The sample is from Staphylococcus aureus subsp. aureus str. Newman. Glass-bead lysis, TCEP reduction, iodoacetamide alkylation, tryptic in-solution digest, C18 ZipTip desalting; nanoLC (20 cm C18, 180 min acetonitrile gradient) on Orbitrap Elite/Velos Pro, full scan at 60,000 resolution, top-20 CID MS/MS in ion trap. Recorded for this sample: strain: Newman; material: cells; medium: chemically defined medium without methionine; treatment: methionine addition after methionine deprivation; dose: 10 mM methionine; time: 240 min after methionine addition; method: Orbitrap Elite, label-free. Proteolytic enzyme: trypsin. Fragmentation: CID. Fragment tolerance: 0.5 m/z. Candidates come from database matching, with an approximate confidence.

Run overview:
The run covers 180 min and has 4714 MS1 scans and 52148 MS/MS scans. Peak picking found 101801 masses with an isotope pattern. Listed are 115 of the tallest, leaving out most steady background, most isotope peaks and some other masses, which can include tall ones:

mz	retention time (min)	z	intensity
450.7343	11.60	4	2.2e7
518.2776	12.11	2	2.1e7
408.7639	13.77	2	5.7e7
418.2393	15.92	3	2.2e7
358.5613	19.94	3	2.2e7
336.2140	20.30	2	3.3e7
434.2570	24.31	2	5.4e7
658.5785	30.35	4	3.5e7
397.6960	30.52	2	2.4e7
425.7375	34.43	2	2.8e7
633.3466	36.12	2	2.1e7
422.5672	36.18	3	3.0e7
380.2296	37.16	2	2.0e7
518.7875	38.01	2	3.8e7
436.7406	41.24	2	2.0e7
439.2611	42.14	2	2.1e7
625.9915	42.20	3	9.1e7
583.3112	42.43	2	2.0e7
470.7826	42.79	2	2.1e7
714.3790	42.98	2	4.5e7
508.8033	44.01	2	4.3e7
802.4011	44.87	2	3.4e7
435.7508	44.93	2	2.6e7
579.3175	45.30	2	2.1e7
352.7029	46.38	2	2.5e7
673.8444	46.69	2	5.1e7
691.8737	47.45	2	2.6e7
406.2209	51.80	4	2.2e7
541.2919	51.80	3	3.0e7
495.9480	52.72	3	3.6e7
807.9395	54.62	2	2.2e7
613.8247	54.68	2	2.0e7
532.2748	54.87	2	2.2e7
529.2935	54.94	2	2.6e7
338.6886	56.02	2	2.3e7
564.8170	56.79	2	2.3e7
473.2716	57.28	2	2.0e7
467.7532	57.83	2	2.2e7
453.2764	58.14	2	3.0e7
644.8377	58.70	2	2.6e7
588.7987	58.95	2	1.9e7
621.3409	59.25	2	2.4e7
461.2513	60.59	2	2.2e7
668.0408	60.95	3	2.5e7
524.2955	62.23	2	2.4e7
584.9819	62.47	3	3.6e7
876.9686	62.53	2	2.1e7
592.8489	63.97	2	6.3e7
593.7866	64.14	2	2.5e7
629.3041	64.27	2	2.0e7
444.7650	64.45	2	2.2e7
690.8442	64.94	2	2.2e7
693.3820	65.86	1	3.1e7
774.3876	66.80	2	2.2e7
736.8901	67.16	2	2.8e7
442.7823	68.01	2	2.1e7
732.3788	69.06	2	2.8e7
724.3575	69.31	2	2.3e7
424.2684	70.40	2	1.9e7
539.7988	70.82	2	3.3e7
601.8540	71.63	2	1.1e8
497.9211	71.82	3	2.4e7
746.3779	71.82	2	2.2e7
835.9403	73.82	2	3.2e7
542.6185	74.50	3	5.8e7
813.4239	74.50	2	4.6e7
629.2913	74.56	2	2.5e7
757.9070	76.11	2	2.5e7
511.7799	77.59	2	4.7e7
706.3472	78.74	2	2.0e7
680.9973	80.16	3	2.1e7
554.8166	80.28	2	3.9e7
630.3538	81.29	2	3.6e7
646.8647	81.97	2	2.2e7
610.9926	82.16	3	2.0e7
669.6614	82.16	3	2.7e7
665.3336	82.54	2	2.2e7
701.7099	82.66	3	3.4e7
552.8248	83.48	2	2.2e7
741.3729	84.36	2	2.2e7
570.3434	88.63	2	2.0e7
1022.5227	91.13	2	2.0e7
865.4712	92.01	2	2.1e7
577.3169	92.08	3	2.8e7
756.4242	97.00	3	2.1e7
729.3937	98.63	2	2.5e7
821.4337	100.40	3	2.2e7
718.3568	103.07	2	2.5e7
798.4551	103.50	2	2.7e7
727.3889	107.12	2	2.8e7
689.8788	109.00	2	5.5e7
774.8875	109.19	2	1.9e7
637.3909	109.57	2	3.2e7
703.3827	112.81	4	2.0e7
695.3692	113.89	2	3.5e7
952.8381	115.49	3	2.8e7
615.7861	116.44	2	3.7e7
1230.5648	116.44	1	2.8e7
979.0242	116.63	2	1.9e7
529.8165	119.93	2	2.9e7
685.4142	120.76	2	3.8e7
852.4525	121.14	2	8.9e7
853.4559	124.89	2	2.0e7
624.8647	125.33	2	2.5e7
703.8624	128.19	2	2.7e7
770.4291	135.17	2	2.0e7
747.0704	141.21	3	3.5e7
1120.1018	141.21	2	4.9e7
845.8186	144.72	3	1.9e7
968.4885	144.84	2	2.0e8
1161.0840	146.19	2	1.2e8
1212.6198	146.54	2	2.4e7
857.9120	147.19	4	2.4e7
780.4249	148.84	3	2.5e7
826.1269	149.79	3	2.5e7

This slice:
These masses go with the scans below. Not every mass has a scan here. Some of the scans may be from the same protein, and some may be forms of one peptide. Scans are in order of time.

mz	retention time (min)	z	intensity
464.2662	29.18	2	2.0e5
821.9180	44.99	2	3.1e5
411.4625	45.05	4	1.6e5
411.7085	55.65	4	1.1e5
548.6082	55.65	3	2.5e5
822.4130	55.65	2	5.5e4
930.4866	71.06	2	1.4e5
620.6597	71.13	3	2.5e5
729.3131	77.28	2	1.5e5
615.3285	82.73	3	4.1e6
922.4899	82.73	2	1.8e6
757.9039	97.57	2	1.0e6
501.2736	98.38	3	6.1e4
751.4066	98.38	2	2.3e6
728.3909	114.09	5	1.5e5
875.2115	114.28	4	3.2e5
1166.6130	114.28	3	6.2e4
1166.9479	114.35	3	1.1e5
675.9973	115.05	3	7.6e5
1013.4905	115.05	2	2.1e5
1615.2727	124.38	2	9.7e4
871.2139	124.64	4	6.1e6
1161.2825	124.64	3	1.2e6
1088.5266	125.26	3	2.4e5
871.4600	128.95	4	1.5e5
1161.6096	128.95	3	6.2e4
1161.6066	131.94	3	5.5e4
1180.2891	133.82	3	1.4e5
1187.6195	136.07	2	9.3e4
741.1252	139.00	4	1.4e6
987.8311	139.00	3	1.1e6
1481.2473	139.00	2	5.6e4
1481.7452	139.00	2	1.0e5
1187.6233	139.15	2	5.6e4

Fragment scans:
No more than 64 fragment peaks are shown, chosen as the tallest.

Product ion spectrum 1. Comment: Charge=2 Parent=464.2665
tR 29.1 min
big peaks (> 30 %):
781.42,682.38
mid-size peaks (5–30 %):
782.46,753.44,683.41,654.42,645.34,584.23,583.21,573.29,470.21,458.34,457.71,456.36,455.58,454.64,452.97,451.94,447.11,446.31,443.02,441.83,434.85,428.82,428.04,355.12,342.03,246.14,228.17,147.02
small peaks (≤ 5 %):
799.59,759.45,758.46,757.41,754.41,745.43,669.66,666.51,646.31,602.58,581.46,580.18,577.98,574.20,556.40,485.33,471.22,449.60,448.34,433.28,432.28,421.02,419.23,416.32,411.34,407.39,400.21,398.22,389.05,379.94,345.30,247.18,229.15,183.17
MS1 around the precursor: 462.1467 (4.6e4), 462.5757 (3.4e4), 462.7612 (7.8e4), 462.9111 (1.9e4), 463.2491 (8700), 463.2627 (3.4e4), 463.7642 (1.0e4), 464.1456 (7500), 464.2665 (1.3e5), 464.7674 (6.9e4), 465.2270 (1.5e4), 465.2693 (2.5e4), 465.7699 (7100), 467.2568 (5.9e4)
Putative peptide: [Delta:H(2)C(2)]-RGDDLVVK
Certainty: 90%
Protein: Putative aldehyde dehydrogenase (SAV2122, Q99SD6)
Peak assignments:
mz,ion
147.02,y1
183.17,b1
228.17,y2-H2O
246.14,y2
345.30,y3
355.12,b3
458.34,y4
470.21,b4
471.22,b4 isotope
556.40,y5-NH3
573.29,y5
574.20,y5 isotope
583.21,b5
584.23,b5 isotope
682.38,b6
683.41,b6 isotope
745.43,y7
753.44,a7
781.42,b7
782.46,b7 isotope

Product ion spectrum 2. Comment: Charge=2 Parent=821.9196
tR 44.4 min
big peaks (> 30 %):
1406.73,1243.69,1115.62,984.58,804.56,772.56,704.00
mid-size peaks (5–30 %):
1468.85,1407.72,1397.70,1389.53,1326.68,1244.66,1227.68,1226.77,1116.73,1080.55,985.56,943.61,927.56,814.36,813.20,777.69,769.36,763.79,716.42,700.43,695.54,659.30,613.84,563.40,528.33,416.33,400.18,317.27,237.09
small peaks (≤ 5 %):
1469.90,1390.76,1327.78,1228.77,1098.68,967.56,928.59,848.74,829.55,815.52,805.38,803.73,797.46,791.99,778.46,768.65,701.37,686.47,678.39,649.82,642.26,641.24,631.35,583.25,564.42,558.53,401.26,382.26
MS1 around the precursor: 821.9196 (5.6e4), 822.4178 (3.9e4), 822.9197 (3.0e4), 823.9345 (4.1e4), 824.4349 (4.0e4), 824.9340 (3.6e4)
Putative peptide: VHYQMGLNHFVAAR
Certainty: 99%
Protein: Putative aldehyde dehydrogenase (SAV2122, Q99SD6)
Peak assignments:
mz,ion
237.09,b2
317.27,y3
382.26,b3-H2O
400.18,b3
401.26,b3 isotope
416.33,y4
528.33,b4
558.53,y10(2+)
563.40,y5
564.42,y5 isotope
631.35,a5
641.24,b5-H2O
642.26,b5-NH3
659.30,b5
700.43,y6
701.37,y6 isotope
704.00,y12(2+)
716.42,b6
772.56,y13(2+)
797.46,y7-NH3
813.20,precursor-H2O(2+)
829.55,b7
927.56,y8
928.59,y8 isotope
943.61,b8
967.56,y9-NH3
984.58,y9
985.56,y9 isotope
1080.55,b9
1098.68,y10-NH3
1115.62,y10
1116.73,y10 isotope
1227.68,b10
1228.77,b10 isotope
1243.69,y11
1244.66,y11 isotope
1326.68,b11
1327.78,b11 isotope
1397.70,b12
1406.73,y12
1407.72,y12 isotope
1468.85,b13
1469.90,b13 isotope

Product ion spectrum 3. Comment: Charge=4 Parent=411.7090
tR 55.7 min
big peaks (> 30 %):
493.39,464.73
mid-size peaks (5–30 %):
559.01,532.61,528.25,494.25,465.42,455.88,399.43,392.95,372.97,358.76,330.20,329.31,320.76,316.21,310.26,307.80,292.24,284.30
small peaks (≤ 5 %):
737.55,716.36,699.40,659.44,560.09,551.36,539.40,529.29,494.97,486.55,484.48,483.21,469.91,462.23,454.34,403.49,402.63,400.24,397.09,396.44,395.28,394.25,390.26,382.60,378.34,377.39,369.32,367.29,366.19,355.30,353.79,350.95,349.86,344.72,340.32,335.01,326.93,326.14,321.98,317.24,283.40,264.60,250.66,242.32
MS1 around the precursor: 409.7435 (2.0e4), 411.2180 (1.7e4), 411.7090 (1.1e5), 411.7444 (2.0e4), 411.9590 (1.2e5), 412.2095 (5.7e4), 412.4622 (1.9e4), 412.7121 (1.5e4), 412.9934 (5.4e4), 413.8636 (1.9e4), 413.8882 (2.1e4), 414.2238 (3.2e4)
Compared with scan 2, the neutral mass is about 0.98 Da heavier. The peaks in common include that scan's b4, b5 and y10(2+).
Putative peptide: VHYQMGLN[Deamidated]HFVAAR
Certainty: 90%
Protein: Putative aldehyde dehydrogenase (SAV2122, Q99SD6)
Peak assignments:
mz,ion
329.31,y9(3+)
358.76,b6(2+)
372.97,y10(3+)
464.73,y8(2+)
493.39,y9(2+)
528.25,b4
529.29,b4 isotope
559.01,y10(2+)
659.44,b5

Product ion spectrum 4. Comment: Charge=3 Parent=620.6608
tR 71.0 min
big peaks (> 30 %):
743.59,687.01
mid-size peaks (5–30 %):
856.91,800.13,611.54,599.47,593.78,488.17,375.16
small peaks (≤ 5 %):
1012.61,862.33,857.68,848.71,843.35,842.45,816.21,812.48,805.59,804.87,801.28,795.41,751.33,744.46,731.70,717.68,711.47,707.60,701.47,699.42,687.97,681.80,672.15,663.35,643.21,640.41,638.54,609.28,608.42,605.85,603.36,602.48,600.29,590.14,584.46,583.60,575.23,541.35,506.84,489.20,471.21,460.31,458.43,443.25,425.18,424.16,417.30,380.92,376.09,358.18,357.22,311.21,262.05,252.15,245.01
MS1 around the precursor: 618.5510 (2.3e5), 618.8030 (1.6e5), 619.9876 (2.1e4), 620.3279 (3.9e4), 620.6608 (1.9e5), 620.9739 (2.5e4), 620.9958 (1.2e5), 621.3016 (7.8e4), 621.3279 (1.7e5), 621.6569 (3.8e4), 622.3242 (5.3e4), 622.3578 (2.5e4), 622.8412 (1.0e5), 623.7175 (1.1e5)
Putative peptide: M[Oxidation]NLIPTVIETTNRGER
Certainty: 90%
Protein: ATP-dependent Clp protease proteolytic subunit (clpP, A6QF76)
Peak assignments:
mz,ion
262.05,b2
358.18,b3-NH3
375.16,b3
376.09,b3 isotope
458.43,y12(3+)
471.21,b4-NH3
488.17,b4
489.20,b4 isotope
638.54,y11(2+)
687.01,y12(2+)
743.59,y13(2+)
800.13,y14(2+)
856.91,y15(2+)

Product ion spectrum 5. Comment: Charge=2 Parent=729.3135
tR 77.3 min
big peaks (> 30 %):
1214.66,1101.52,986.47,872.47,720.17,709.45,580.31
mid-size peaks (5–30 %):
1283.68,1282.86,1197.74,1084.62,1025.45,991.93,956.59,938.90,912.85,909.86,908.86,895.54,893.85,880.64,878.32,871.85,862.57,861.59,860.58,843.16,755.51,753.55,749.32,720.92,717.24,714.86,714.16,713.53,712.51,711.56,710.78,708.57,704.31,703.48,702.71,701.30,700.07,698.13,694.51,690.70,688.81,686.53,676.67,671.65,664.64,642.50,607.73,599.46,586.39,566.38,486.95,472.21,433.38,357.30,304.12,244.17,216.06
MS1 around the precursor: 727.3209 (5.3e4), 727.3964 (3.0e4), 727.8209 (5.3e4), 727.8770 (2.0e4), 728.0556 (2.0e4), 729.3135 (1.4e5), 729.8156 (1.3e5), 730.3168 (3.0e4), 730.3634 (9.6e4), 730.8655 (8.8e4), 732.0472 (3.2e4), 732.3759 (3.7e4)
Putative peptide: [Carbamidomethyl]-DALDNYEFEER
Certainty: 65%
Runners-up: D[Carbamidomethyl]ALDNYEFEER (prob. 5%)
The fragments leave the site open.
Protein: Putative aldehyde dehydrogenase (SAV2122, Q99SD6), if the peptide is right
Peak assignments, taking the likeliest candidate:
mz,ion
216.06,a2
244.17,b2
304.12,y2
357.30,b3
433.38,y3
472.21,b4
580.31,y4
586.39,b5
709.45,y5
720.17,precursor-H2O(2+)
749.32,b6
872.47,y6
878.32,b7
986.47,y7
1025.45,b8
1101.52,y8
1214.66,y9
1283.68,b10

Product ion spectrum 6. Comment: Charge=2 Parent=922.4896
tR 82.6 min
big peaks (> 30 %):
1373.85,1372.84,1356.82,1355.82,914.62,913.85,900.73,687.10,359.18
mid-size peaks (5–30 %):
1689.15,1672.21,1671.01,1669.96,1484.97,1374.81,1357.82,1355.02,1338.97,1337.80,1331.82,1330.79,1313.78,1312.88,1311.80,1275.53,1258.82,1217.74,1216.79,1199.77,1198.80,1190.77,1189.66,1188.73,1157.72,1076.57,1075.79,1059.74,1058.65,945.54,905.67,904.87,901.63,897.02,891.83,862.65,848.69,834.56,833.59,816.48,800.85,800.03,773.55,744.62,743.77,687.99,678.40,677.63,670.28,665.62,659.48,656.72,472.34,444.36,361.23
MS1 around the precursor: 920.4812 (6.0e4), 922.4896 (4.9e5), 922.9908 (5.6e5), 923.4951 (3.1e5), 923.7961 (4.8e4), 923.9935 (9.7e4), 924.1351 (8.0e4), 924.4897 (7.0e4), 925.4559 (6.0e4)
Relative to scan 4, the neutral mass is about 16.00 Da lighter. Shared peaks include scan 4's y12(2+), y13(2+) and y14(2+). Shifted by that mass: scan 4's b3 to 359.18, b4 to 472.34.
Putative peptide: MNLIPTVIETTNRGER
Certainty: 99%
Protein: ATP-dependent Clp protease proteolytic subunit (clpP, A6QF76)
Peak assignments:
mz,ion
359.18,b3
361.23,y3
444.36,a4
472.34,b4
670.28,b6
687.10,y12(2+)
743.77,y13(2+)
800.03,y14(2+)
816.48,y7-NH3
833.59,y7
834.56,y7 isotope
913.85,precursor-H2O(2+)
945.54,y8-NH3
1058.65,y9-NH3
1059.74,y9-NH3 isotope
1075.79,y9
1157.72,y10-NH3
1258.82,y11-NH3
1355.82,y12-NH3
1356.82,y12-NH3 isotope
1372.84,y12
1373.85,y12 isotope
1669.96,b15
1671.01,b15 isotope

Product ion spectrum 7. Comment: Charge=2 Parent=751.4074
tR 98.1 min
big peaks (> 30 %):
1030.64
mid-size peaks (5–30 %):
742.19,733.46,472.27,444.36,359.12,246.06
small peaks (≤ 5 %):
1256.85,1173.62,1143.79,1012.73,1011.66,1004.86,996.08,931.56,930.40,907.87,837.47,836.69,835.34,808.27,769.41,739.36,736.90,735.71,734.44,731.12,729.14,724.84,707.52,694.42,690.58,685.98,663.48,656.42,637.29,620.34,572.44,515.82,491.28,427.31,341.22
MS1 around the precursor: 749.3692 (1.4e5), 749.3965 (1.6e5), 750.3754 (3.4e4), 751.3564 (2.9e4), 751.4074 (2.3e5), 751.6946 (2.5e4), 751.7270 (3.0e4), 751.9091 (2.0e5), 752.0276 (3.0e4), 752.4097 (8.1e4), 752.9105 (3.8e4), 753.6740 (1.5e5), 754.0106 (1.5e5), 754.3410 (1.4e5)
Compared with scan 6, the neutral mass is about 342.16 Da lighter. Shared peaks include scan 6's b3 and b4. Shifted by that mass: that scan's y7 to 491.28 (y4 here), y9 to 733.46 (y6 here), y12 to 1030.64 (y9 here).
Putative peptide: MNLIPTVIETTNR
Certainty: 99%
Protein: ATP-dependent Clp protease proteolytic subunit (clpP, A6QF76)
Peak assignments:
mz,ion
246.06,b2
341.22,b3-H2O
359.12,b3
444.36,a4
472.27,b4
491.28,y4
620.34,y5
733.46,y6
734.44,y6 isotope
769.41,b7
1012.73,y9-H2O
1030.64,y9
1143.79,y10

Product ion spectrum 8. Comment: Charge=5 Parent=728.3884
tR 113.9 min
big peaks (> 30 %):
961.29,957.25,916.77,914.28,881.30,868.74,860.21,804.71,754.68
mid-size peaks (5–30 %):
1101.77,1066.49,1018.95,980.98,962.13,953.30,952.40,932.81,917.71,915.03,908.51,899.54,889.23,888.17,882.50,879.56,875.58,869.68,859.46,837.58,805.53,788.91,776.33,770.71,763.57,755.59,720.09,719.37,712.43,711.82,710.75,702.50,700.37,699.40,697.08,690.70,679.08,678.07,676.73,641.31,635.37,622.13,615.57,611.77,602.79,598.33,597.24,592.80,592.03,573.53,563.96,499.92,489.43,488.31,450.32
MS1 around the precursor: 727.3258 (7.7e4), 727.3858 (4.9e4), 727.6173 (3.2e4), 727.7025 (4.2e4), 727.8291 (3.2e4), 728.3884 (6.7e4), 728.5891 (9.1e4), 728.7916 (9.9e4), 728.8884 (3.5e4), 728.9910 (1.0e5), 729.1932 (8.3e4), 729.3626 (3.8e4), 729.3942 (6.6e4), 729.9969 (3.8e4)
Putative peptide: RFALPNAEVMIHQPLGGAQGQATEIEIAANHILK
Certainty: 99%
Protein: ATP-dependent Clp protease proteolytic subunit (clpP, A6QF76)
Peak assignments:
mz,ion
450.32,b8(2+)
488.31,b4
489.43,b4 isotope
499.92,b9(2+)
622.13,b11(2+) or y18(3+)
641.31,y19(3+)
699.40,b6
700.37,b6 isotope
754.68,b13(2+)
804.71,y15(2+)
868.74,y16(2+)
879.56,y8
881.30,y25(3+) or b8-H2O
888.17,b16(2+)
899.54,b8
914.28,y26(3+)
916.77,b17(2+)
932.81,y18(2+)
957.25,y27(3+)
961.29,y19(2+)

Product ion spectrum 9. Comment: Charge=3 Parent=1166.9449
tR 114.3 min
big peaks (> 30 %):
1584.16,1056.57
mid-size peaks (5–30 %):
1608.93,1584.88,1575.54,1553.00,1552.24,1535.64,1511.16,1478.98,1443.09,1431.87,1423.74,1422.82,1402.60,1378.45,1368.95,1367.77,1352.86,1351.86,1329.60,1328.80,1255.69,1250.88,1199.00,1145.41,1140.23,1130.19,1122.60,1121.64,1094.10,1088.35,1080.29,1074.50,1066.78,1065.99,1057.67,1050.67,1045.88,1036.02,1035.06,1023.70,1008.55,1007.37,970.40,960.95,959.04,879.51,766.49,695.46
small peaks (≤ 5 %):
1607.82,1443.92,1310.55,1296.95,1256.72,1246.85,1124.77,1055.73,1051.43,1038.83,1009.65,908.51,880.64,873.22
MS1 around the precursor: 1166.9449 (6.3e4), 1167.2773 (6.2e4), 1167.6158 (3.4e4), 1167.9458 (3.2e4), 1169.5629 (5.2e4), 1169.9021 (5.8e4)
Putative peptide: FALPNAEVM[Oxidation]IHQ[Deamidated]PLGGAQGQATEIEIAANHILK
Certainty: 40%
Runners-up: FALPNAEVM[Oxidation]IHQPLGGAQGQATEIEIAANHILK via the M+1 peak (prob. 20%); FALPN[Deamidated]AEVM[Oxidation]IHQPLGGAQGQATEIEIAANHILK (prob. 10%); FALPNAEVM[Oxidation]IHQPLGGAQ[Deamidated]GQATEIEIAANHILK (prob. 10%)
Protein: ATP-dependent Clp protease proteolytic subunit (clpP, A6QF76)
Peak assignments, taking the likeliest candidate:
mz,ion
695.46,y6
766.49,y7
879.51,y8
880.64,y8 isotope
960.95,y19(2+)
1008.55,y9
1009.65,y9 isotope
1056.57,y30(3+)
1121.64,y10
1122.60,y10 isotope
1199.00,y23(2+)
1255.69,y24(2+)
1310.55,b25(2+)
1351.86,y12
1352.86,y12 isotope
1402.60,b27(2+)
1422.82,y13
1423.74,y13 isotope
1443.09,y27(2+)
1478.98,y28(2+)
1535.64,y29(2+)
1584.16,y30(2+)
1607.82,y15
1608.93,y15 isotope

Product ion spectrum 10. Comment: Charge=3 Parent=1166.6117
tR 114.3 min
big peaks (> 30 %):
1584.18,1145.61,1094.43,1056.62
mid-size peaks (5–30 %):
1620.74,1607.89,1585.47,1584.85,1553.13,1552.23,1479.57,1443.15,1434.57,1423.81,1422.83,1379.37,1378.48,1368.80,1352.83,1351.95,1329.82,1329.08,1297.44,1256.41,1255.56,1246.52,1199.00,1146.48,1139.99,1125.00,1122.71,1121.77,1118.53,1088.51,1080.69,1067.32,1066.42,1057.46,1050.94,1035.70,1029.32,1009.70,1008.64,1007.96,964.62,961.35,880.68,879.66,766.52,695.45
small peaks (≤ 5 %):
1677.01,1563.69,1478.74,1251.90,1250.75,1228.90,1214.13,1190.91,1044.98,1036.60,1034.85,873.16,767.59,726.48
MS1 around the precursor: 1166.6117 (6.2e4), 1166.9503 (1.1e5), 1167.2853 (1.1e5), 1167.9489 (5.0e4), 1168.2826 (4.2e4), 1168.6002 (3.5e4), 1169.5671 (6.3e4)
Putative peptide: FALPNAEVM[Oxidation]IHQPLGGAQGQATEIEIAANHILK
Certainty: 99%
Protein: ATP-dependent Clp protease proteolytic subunit (clpP, A6QF76)
Peak assignments:
mz,ion
695.45,y6
726.48,b7-NH3
766.52,y7
767.59,y7 isotope
879.66,y8
961.35,y19(2+)
1008.64,y9
1009.70,y9 isotope
1056.62,y30(3+)
1066.42,y21(2+)
1121.77,y10
1122.71,y10 isotope
1199.00,y23(2+)
1250.75,y11
1329.08,y25(2+)
1351.95,y12
1352.83,y12 isotope
1378.48,y26(2+)
1422.83,y13
1423.81,y13 isotope
1443.15,y27(2+)
1584.18,y30(2+)
1607.89,y15

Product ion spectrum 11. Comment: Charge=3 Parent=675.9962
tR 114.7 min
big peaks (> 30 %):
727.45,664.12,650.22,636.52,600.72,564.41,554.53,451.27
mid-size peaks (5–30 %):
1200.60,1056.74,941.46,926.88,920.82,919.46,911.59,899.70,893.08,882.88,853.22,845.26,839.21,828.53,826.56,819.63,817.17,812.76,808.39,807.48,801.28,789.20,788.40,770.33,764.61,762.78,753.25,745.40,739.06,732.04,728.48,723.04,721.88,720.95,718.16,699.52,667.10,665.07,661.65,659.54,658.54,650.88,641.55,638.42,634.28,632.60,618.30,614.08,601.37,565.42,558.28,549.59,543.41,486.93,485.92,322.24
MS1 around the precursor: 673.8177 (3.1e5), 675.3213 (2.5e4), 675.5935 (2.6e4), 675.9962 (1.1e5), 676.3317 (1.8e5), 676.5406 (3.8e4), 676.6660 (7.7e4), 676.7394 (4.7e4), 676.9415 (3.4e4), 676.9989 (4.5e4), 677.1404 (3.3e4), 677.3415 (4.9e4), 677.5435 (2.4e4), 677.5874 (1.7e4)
Putative peptide: ADVDKAVEAADDVYLEFR
Certainty: 99%
Protein: Putative aldehyde dehydrogenase (SAV2122, Q99SD6)
Peak assignments:
mz,ion
322.24,y2
451.27,y3
485.92,b10(2+)
543.41,b11(2+)
564.41,y4
565.42,y4 isotope
600.72,b12(2+)
641.55,b13-H2O(2+)
650.22,b13(2+)
664.12,y11(2+)
699.52,b7
727.45,y5
728.48,y5 isotope
732.04,b14(2+)
788.40,b15(2+)
826.56,y6
828.53,b8
853.22,b16(2+)
920.82,y16(2+)
941.46,y7
1056.74,y8
1200.60,b12

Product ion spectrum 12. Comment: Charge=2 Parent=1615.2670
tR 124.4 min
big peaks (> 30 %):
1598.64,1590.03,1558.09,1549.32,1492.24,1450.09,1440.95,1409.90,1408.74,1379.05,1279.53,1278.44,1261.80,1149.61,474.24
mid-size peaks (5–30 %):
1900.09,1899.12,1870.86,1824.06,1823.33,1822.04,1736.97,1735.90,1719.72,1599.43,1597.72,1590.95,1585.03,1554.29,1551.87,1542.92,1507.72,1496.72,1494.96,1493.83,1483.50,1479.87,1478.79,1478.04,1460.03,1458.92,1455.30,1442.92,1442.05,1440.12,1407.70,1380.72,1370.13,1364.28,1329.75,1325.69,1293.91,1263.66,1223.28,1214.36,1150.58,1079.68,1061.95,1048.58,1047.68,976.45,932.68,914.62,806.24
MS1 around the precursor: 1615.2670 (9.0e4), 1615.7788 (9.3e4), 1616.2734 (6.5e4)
Putative peptide: DTDRDN[Deamidated]FLTAEEAKEYGLIDEVMVPETK
Certainty: 85%
Protein: ATP-dependent Clp protease proteolytic subunit (clpP, A6QF76)
Peak assignments:
mz,ion
474.24,y4
914.62,y8-H2O
932.68,y8
976.45,y17(2+)
1047.68,y9
1048.58,y9 isotope
1079.68,b9
1149.61,b20(2+)
1214.36,b21(2+)
1261.80,b11-H2O
1379.05,b24(2+)
1380.72,a12
1408.74,b12
1409.90,b12 isotope
1440.95,y25-H2O(2+)
1450.09,y25(2+)
1493.83,y13
1494.96,y13 isotope
1558.09,y27(2+)
1719.72,b15-NH3
1736.97,b15
1822.04,y16

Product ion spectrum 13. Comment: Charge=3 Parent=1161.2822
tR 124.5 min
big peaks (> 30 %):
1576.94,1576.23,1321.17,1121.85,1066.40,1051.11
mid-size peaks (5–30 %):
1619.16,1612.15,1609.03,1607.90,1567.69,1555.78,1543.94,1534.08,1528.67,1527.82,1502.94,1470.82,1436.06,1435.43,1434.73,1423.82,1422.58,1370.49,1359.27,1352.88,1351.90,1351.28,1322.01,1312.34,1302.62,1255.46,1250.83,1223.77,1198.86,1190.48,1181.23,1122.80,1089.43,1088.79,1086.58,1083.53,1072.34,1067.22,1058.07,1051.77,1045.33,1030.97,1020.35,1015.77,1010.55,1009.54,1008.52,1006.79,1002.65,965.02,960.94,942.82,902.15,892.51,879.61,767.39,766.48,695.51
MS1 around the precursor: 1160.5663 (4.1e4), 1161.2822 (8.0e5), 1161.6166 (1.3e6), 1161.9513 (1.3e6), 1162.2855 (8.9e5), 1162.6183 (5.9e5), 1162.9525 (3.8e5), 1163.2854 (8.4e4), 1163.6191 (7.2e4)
Against scan 10, this peptide measures about 15.99 Da lighter. The peaks in common include scan 10's y7, y8, y9, y10, y11, y15, y19(2+) and y23(2+). Shifted by that mass, divided by the ion's charge: that scan's y25(2+) to 1321.17, y26(2+) to 1370.49, y27(2+) to 1434.73, y30(2+) to 1576.23, y30(3+) to 1051.11.
Putative peptide: FALPNAEVMIHQPLGGAQGQATEIEIAANHILK
Certainty: 99%
Protein: ATP-dependent Clp protease proteolytic subunit (clpP, A6QF76)
Peak assignments:
mz,ion
695.51,y6
766.48,y7
767.39,y7 isotope
879.61,y8
960.94,y19(2+)
1008.52,y9
1009.54,y9 isotope
1051.11,y30(3+)
1066.40,y21(2+) or b21(2+)
1086.58,b10
1088.79,y31(3+)
1121.85,y10
1122.80,y10 isotope
1181.23,b23(2+)
1198.86,y23(2+)
1223.77,b11
1250.83,y11
1255.46,y24(2+)
1321.17,y25(2+)
1351.90,y12 or b12
1370.49,y26(2+)
1434.73,y27(2+)
1543.94,b14-H2O
1576.23,y30(2+)
1607.90,y15
1609.03,y15 isotope
1612.15,b31(2+)

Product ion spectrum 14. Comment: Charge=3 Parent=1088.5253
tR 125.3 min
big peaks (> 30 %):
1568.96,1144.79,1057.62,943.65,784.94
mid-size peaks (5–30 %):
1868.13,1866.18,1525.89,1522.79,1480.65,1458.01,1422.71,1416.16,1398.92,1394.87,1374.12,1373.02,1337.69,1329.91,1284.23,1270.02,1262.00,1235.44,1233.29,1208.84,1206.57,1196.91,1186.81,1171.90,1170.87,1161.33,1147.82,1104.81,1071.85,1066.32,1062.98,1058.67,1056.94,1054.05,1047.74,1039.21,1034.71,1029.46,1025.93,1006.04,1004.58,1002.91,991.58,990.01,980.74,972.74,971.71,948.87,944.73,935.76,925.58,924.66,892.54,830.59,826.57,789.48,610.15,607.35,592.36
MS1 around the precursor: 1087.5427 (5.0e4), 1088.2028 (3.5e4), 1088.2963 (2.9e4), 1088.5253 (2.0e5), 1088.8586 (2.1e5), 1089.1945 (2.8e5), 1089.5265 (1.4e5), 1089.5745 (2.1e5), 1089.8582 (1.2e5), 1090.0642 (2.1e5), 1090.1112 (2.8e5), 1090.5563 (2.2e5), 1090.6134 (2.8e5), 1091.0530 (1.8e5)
Putative peptide: QYIN[Deamidated]GEWVESNSNETIEVINPATEEVIGK
Certainty: 40%
Runners-up: QYINGEWVESN[Deamidated]SNETIEVINPATEEVIGK (prob. 20%); QYINGEWVESNSN[Deamidated]ETIEVINPATEEVIGK (prob. 10%); Q[Deamidated]YINGEWVESNSNETIEVINPATEEVIGK (prob. 5%)
The fragments leave the site open.
Protein: Putative aldehyde dehydrogenase (SAV2122, Q99SD6), if the peptide is right
Peak assignments, taking the likeliest candidate:
mz,ion
826.57,b14(2+)
892.54,b7
924.66,b16-H2O(2+)
925.58,y9-H2O
943.65,y9
944.73,y9 isotope
991.58,b8
1029.46,y19(2+)
1047.74,b18(2+)
1057.62,y10
1058.67,y10 isotope
1161.33,b20(2+)
1170.87,y11
1171.90,y11 isotope
1186.81,y22(2+)
1270.02,y12
1373.02,y25(2+)
1398.92,y13
1522.79,b13

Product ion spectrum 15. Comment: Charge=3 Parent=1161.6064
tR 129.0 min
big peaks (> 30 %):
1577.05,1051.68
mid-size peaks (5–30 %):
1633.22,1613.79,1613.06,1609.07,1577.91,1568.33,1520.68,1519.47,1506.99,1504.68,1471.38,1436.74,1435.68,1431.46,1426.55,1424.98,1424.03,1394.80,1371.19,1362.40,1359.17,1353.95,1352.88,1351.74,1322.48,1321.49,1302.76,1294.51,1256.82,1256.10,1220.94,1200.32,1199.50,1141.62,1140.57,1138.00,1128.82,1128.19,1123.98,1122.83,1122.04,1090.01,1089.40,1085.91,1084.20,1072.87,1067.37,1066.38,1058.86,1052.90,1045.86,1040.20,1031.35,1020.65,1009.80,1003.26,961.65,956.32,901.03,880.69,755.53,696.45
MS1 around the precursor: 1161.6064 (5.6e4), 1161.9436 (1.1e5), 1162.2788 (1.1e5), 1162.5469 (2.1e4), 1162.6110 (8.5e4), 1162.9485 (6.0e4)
Relative to scan 10, this peptide measures about 15.02 Da lighter. Shared peaks include that scan's y19(2+) and y23(2+). Moved by the same mass, divided by the ion's charge: scan 10's y25(2+) to 1321.49, y26(2+) to 1371.19, y27(2+) to 1435.68, y30(3+) to 1051.68.
Putative peptide: FALPNAEVMIHQPLGGAQGQATEIEIAAN[Deamidated]HILK
Certainty: 85%
Protein: ATP-dependent Clp protease proteolytic subunit (clpP, A6QF76)
Peak assignments:
mz,ion
696.45,y6
880.69,y8
961.65,y19(2+)
1009.80,y9
1051.68,y30(3+)
1066.38,b21(2+)
1089.40,y31(3+)
1122.83,y10
1199.50,y23(2+)
1256.10,y24(2+)
1321.49,y25(2+)
1351.74,b12
1352.88,y12
1353.95,y12 isotope
1359.17,b26(2+)
1371.19,y26(2+)
1424.03,y13
1424.98,y13 isotope
1426.55,y27-H2O(2+)
1435.68,y27(2+)
1609.07,y15
1633.22,y31(2+)

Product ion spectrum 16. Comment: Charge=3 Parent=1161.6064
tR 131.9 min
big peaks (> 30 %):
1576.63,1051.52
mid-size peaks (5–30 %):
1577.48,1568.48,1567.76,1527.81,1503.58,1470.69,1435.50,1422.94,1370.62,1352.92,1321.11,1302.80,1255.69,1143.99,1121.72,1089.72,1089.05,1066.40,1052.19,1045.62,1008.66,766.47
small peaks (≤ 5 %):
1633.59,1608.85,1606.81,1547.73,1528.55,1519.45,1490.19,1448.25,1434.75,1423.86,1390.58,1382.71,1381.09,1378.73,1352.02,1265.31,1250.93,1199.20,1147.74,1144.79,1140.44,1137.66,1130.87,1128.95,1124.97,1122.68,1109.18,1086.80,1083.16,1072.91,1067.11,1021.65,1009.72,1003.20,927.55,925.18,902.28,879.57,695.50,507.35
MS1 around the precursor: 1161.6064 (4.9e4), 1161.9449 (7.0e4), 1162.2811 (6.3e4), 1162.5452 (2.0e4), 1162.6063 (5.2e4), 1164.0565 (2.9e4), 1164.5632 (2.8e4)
The same precursor as scan 15, but 3 min later. A modification may sit on another residue here, which would move the fragments between the two sites. Shared peaks include that scan's y15, y23(2+), y24(2+), y25(2+), y27(2+), y30(3+) and y31(3+).
Putative peptide: FALPNAEVMIHQPLGGAQGQ[Deamidated]ATEIEIAANHILK
Certainty: 60%
Runners-up: FALPNAEVMIHQ[Deamidated]PLGGAQGQATEIEIAANHILK (prob. 15%); FALPNAEVMIHQPLGGAQ[Deamidated]GQATEIEIAANHILK (prob. 10%)
The fragments leave the site open.
Protein: ATP-dependent Clp protease proteolytic subunit (clpP, A6QF76)
Peak assignments, taking the likeliest candidate:
mz,ion
695.50,y6
766.47,y7
879.57,y8
1008.66,y9
1009.72,y9 isotope
1045.62,y30-H2O(3+) or y30-NH3(3+)
1051.52,y30(3+)
1066.40,b21(2+) or y21(2+)
1086.80,b10
1089.05,y31(3+)
1121.72,y10
1122.68,y10 isotope
1130.87,y22(2+)
1199.20,y23(2+)
1250.93,y11
1255.69,y24(2+)
1302.80,b25(2+)
1321.11,y25(2+)
1370.62,y26(2+)
1422.94,y13
1423.86,y13 isotope
1435.50,y27(2+)
1470.69,y28(2+)
1527.81,y29(2+)
1576.63,y30(2+)
1608.85,y15

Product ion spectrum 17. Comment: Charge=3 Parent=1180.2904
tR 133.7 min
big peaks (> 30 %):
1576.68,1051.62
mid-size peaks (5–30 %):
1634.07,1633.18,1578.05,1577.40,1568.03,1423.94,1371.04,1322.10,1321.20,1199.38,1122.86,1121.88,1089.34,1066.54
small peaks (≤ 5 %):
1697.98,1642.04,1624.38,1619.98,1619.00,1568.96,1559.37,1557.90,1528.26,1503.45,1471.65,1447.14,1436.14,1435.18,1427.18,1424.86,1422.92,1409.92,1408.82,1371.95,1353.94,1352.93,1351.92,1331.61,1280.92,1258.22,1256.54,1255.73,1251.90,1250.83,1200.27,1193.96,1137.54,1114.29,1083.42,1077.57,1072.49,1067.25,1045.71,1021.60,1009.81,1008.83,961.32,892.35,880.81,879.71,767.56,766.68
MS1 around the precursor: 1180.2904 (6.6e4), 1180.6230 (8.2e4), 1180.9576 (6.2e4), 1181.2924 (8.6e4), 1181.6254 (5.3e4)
Putative peptide: [Carbamidomethyl]-FALPNAEVMIHQPLGGAQGQATEIEIAANHILK
Certainty: 30%
Protein: ATP-dependent Clp protease proteolytic subunit (clpP, A6QF76), if the peptide is right
Peak assignments:
mz,ion
766.68,y7
767.56,y7 isotope
879.71,y8
1066.54,y21(2+)
1121.88,y10
1250.83,y11
1351.92,y12
1408.82,b12
1409.92,b12 isotope
1619.00,b14

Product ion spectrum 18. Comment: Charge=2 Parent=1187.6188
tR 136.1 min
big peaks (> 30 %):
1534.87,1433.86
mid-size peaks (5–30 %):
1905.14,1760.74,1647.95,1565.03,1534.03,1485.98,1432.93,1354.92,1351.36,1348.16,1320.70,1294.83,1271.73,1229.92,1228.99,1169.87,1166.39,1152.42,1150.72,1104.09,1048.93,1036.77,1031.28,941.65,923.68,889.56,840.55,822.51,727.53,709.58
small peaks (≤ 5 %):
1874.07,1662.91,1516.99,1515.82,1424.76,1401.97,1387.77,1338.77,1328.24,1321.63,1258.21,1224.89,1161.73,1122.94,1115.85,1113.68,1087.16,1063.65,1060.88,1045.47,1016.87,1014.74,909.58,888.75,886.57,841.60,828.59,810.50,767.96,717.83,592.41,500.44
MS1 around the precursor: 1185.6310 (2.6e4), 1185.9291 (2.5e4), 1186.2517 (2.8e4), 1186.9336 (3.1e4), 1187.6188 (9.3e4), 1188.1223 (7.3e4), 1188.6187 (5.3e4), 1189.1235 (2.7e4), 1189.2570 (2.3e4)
Putative peptide: EAIGVSGLITPWNFPTN[Deamidated]QTSLK
Certainty: 65%
Runners-up: EAIGVSGLITPWNFPTNQ[Deamidated]TSLK (prob. 30%)
The fragments leave the site open.
Protein: Putative aldehyde dehydrogenase (SAV2122, Q99SD6)
Peak assignments, taking the likeliest candidate:
mz,ion
709.58,b8-H2O
727.53,b8
767.96,y13(2+)
822.51,b9-H2O
840.55,b9
841.60,b9 isotope
889.56,y8
909.58,y16(2+)
923.68,b10-H2O
941.65,b10
1031.28,y19(2+)
1036.77,y9
1150.72,y10
1224.89,b12
1338.77,b13
1433.86,y12
1485.98,b14
1534.87,y13
1565.03,b15-H2O
1647.95,y14
1905.14,y17

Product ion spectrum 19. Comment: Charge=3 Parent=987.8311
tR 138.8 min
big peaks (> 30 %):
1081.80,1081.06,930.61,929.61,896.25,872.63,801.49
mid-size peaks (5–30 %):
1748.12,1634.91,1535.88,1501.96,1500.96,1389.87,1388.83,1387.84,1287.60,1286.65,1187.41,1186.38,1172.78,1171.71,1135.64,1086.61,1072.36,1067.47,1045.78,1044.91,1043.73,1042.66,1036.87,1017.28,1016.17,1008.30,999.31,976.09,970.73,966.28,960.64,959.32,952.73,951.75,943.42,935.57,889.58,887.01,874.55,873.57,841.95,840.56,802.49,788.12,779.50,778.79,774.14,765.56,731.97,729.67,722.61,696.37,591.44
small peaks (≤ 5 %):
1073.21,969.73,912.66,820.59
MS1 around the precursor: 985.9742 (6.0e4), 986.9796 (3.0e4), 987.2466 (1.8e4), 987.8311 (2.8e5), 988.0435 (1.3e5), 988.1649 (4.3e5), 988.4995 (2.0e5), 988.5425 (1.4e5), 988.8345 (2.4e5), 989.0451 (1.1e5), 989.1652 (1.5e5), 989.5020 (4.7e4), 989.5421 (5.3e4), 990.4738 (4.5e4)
Putative peptide: EYENRKDDIVQAITDELGAPLSLSER
Certainty: 90%
Protein: Putative aldehyde dehydrogenase (SAV2122, Q99SD6)
Peak assignments:
mz,ion
591.44,y5
788.12,b13(2+)
801.49,y7
820.59,b6
872.63,y8
873.57,y8 isotope
887.01,b15-H2O(2+) or b24(3+)
896.25,b15(2+)
929.61,y9
930.61,y9 isotope
935.57,b7
951.75,b16-H2O(2+)
960.64,b16(2+)
1008.30,b17-H2O(2+)
1017.28,b17(2+)
1042.66,y10
1043.73,y10 isotope
1045.78,b18(2+)
1081.06,b19(2+)
1135.64,y21(2+) or a9
1171.71,y11
1172.78,y11 isotope
1186.38,b21(2+)
1286.65,y12
1287.60,y12 isotope
1387.84,y13
1388.83,y13 isotope
1500.96,y14
1501.96,y14 isotope

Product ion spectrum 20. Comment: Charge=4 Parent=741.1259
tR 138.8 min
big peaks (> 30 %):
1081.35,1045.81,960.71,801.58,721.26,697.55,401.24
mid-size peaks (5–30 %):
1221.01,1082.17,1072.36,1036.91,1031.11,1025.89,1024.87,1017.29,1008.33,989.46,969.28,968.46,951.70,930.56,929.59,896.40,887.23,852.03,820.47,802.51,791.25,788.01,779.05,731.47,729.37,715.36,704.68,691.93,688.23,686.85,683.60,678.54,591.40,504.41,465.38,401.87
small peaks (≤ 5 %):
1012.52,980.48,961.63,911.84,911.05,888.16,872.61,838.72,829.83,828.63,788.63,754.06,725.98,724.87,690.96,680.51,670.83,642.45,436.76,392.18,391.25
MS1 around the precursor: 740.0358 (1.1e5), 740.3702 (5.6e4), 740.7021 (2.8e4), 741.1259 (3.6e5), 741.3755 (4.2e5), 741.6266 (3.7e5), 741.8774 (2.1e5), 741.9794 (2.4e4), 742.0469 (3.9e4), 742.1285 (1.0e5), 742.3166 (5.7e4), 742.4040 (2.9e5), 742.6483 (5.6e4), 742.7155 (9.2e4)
Same neutral mass as scan 19, at another charge and at about the same time. Shared peaks include that scan's b16(2+), b17(2+), b18(2+), b19(2+), y5, y7, y8 and y9.
Putative peptide: EYENRKDDIVQAITDELGAPLSLSER
Certainty: 99%
Protein: Putative aldehyde dehydrogenase (SAV2122, Q99SD6)
Peak assignments:
mz,ion
391.25,y3
401.24,y7(2+)
465.38,y9(2+)
504.41,y4
591.40,y5
678.54,b17(3+)
697.55,b18(3+)
721.26,b19(3+)
731.47,b12(2+)
779.05,b13-H2O(2+)
788.01,b13(2+)
801.58,y7
802.51,y7 isotope
820.47,b6
838.72,b14(2+)
872.61,y8
887.23,b15-H2O(2+) or b24(3+)
929.59,y9
930.56,y9 isotope
960.71,b16(2+)
1017.29,b17(2+)
1045.81,b18(2+)
1081.35,b19(2+)

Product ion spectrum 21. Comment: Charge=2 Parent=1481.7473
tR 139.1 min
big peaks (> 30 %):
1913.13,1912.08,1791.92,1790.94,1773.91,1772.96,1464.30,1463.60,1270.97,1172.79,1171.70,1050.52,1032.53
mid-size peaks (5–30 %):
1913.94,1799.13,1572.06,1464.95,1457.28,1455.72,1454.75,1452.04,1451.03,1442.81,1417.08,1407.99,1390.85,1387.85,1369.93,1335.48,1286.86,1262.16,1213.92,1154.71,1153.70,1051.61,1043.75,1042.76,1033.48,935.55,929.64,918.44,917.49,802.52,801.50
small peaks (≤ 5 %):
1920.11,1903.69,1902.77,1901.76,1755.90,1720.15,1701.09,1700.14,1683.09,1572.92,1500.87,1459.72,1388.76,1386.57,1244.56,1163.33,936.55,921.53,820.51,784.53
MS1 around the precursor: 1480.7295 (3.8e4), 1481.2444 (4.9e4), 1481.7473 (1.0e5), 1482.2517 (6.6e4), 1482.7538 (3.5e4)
Putative peptide: EYENRKDDIVQAITDELGAPLSLSER via the M+1 peak
Certainty: 99%
Protein: Putative aldehyde dehydrogenase (SAV2122, Q99SD6)
Peak assignments:
mz,ion
784.53,y7-NH3
801.50,y7
820.51,b6
917.49,b7-H2O
929.64,y9
935.55,b7
936.55,b7 isotope
1032.53,b8-H2O
1042.76,y10
1043.75,y10 isotope
1050.52,b8
1051.61,b8 isotope
1153.70,y11-H2O
1171.70,y11
1172.79,y11 isotope
1213.92,y22(2+)
1270.97,y23(2+)
1286.86,y12
1335.48,y24(2+)
1387.85,y13
1388.76,y13 isotope
1390.85,b11
1417.08,y25(2+)
1500.87,y14
1572.06,y15
1572.92,y15 isotope
1772.96,b15-H2O
1773.91,b15-H2O isotope
1790.94,b15
1791.92,b15 isotope
1799.13,y17
1912.08,y18
1913.13,y18 isotope
1920.11,b16

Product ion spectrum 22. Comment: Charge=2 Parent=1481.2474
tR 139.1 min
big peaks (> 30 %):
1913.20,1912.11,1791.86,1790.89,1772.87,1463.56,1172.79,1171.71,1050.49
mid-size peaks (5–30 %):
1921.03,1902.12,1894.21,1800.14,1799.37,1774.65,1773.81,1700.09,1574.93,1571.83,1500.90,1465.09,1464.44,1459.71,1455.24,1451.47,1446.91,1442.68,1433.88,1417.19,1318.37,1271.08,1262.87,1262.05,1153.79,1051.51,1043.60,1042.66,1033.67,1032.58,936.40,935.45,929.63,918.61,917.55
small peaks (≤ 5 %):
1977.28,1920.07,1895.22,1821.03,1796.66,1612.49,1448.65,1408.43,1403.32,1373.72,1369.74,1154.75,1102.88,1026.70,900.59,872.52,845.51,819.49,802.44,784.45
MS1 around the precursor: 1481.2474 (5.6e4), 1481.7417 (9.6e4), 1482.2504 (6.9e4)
Same neutral mass as scan 19, at another charge and at about the same time. Shared peaks include scan 19's b7, y8, y9, y10, y11 and y14.
Putative peptide: EYENRKDDIVQAITDELGAPLSLSER
Certainty: 99%
Protein: Putative aldehyde dehydrogenase (SAV2122, Q99SD6)
Peak assignments:
mz,ion
784.45,y7-NH3
802.44,b6-H2O
872.52,y8
917.55,b7-H2O
918.61,b7-H2O isotope
929.63,y9
935.45,b7
936.40,b7 isotope
1032.58,b8-H2O
1033.67,b8-H2O isotope
1042.66,y10
1043.60,y10 isotope
1050.49,b8
1051.51,b8 isotope
1153.79,y11-H2O
1171.71,y11
1172.79,y11 isotope
1271.08,y23(2+)
1369.74,y13-H2O
1373.72,b11-NH3
1417.19,y25(2+)
1433.88,a12
1500.90,y14
1571.83,y15
1574.93,b13
1772.87,b15-H2O
1773.81,b15-H2O isotope
1790.89,b15
1791.86,b15 isotope
1894.21,y18-H2O
1895.22,y18-H2O isotope
1912.11,y18
1913.20,y18 isotope
1920.07,b16

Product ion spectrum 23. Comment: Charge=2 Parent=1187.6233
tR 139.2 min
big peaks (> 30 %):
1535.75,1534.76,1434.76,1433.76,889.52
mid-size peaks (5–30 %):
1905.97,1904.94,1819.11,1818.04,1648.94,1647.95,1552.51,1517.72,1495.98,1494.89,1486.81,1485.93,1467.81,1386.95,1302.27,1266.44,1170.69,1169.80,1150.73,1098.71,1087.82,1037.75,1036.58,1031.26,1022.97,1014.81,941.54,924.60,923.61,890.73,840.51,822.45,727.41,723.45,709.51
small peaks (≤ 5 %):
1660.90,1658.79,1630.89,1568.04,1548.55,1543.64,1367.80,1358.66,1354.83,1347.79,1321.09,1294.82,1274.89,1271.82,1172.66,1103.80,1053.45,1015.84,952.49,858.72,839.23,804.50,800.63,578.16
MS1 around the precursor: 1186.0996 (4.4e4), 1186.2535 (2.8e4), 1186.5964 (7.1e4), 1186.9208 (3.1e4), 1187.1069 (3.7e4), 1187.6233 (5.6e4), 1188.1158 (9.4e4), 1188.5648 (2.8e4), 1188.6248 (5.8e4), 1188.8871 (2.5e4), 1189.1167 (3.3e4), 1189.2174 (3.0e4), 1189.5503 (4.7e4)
Putative peptide: EAIGVSGLITPWNFPTN[Deamidated]QTSLK
Certainty: 60%
Runners-up: EAIGVSGLITPWNFPTNQ[Deamidated]TSLK (prob. 25%)
The fragments leave the site open.
Protein: Putative aldehyde dehydrogenase (SAV2122, Q99SD6)
Peak assignments, taking the likeliest candidate:
mz,ion
709.51,b8-H2O
727.41,b8
822.45,b9-H2O
840.51,b9
889.52,y8
923.61,b10-H2O
941.54,b10
1031.26,y19(2+)
1036.58,y9
1037.75,y9 isotope
1087.82,y20(2+)
1150.73,y10
1433.76,y12
1434.76,y12 isotope
1467.81,b14-H2O
1485.93,b14
1486.81,b14 isotope
1517.72,y13-NH3
1534.76,y13
1535.75,y13 isotope
1630.89,y14-NH3
1647.95,y14
1648.94,y14 isotope
1818.04,y16
1819.11,y16 isotope
1904.94,y17
1905.97,y17 isotope

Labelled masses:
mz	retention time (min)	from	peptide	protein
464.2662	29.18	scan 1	[Delta:H(2)C(2)]-RGDDLVVK	SAV2122
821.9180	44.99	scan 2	VHYQMGLNHFVAAR	SAV2122
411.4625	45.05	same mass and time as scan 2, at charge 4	VHYQMGLNHFVAAR	SAV2122
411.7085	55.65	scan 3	VHYQMGLN[Deamidated]HFVAAR	SAV2122
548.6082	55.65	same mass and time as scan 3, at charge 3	VHYQMGLN[Deamidated]HFVAAR	SAV2122
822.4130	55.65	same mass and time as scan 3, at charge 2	VHYQMGLN[Deamidated]HFVAAR	SAV2122
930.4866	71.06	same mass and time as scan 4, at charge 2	M[Oxidation]NLIPTVIETTNRGER	clpP
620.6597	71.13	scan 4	M[Oxidation]NLIPTVIETTNRGER	clpP
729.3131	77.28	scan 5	[Carbamidomethyl]-DALDNYEFEER (uncertain)	SAV2122, if the peptide is right
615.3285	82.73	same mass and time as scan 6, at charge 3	MNLIPTVIETTNRGER	clpP
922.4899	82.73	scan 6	MNLIPTVIETTNRGER	clpP
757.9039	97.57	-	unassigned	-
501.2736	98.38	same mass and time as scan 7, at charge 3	MNLIPTVIETTNR	clpP
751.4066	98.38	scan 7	MNLIPTVIETTNR	clpP
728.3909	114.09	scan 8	RFALPNAEVMIHQPLGGAQGQATEIEIAANHILK	clpP
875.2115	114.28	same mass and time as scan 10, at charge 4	FALPNAEVM[Oxidation]IHQPLGGAQGQATEIEIAANHILK	clpP
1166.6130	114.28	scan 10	FALPNAEVM[Oxidation]IHQPLGGAQGQATEIEIAANHILK	clpP
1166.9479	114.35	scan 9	FALPNAEVM[Oxidation]IHQ[Deamidated]PLGGAQGQATEIEIAANHILK (modification uncertain)	clpP
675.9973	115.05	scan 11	ADVDKAVEAADDVYLEFR	SAV2122
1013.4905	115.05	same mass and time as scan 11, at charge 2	ADVDKAVEAADDVYLEFR	SAV2122
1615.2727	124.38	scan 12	DTDRDN[Deamidated]FLTAEEAKEYGLIDEVMVPETK	clpP
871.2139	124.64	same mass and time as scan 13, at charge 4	FALPNAEVMIHQPLGGAQGQATEIEIAANHILK	clpP
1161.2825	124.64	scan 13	FALPNAEVMIHQPLGGAQGQATEIEIAANHILK	clpP
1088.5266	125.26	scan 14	QYIN[Deamidated]GEWVESNSNETIEVINPATEEVIGK (only a guess)	SAV2122, if the peptide is right
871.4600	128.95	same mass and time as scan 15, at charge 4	FALPNAEVMIHQPLGGAQGQATEIEIAAN[Deamidated]HILK	clpP
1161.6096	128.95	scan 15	FALPNAEVMIHQPLGGAQGQATEIEIAAN[Deamidated]HILK	clpP
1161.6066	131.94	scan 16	FALPNAEVMIHQPLGGAQGQ[Deamidated]ATEIEIAANHILK (site uncertain)	clpP
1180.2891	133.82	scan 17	[Carbamidomethyl]-FALPNAEVMIHQPLGGAQGQATEIEIAANHILK (only a guess)	clpP, if the peptide is right
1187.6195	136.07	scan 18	EAIGVSGLITPWNFPTN[Deamidated]QTSLK (site uncertain)	SAV2122
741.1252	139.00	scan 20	EYENRKDDIVQAITDELGAPLSLSER	SAV2122
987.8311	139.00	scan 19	EYENRKDDIVQAITDELGAPLSLSER	SAV2122
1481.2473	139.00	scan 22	EYENRKDDIVQAITDELGAPLSLSER	SAV2122
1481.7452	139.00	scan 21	EYENRKDDIVQAITDELGAPLSLSER via the M+1 peak	SAV2122
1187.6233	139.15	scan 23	EAIGVSGLITPWNFPTN[Deamidated]QTSLK (site uncertain)	SAV2122

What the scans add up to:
- Scans 1, 2, 3, 11, 18, 19, 20, 21, 22 and 23: 5 peptides of Putative aldehyde dehydrogenase (SAV2122, Q99SD6). These scans cover residues 42-59, 76-115 and 127-156 of its 475 residues. Scans 5 and 14 may belong here too.
- Scans 4, 6, 7, 8, 9, 10, 12, 13, 15 and 16: 5 peptides of ATP-dependent Clp protease proteolytic subunit (clpP, A6QF76). These scans cover residues 1-16, 112-145 and 168-195 of its 195 residues. Scan 17 may belong here too.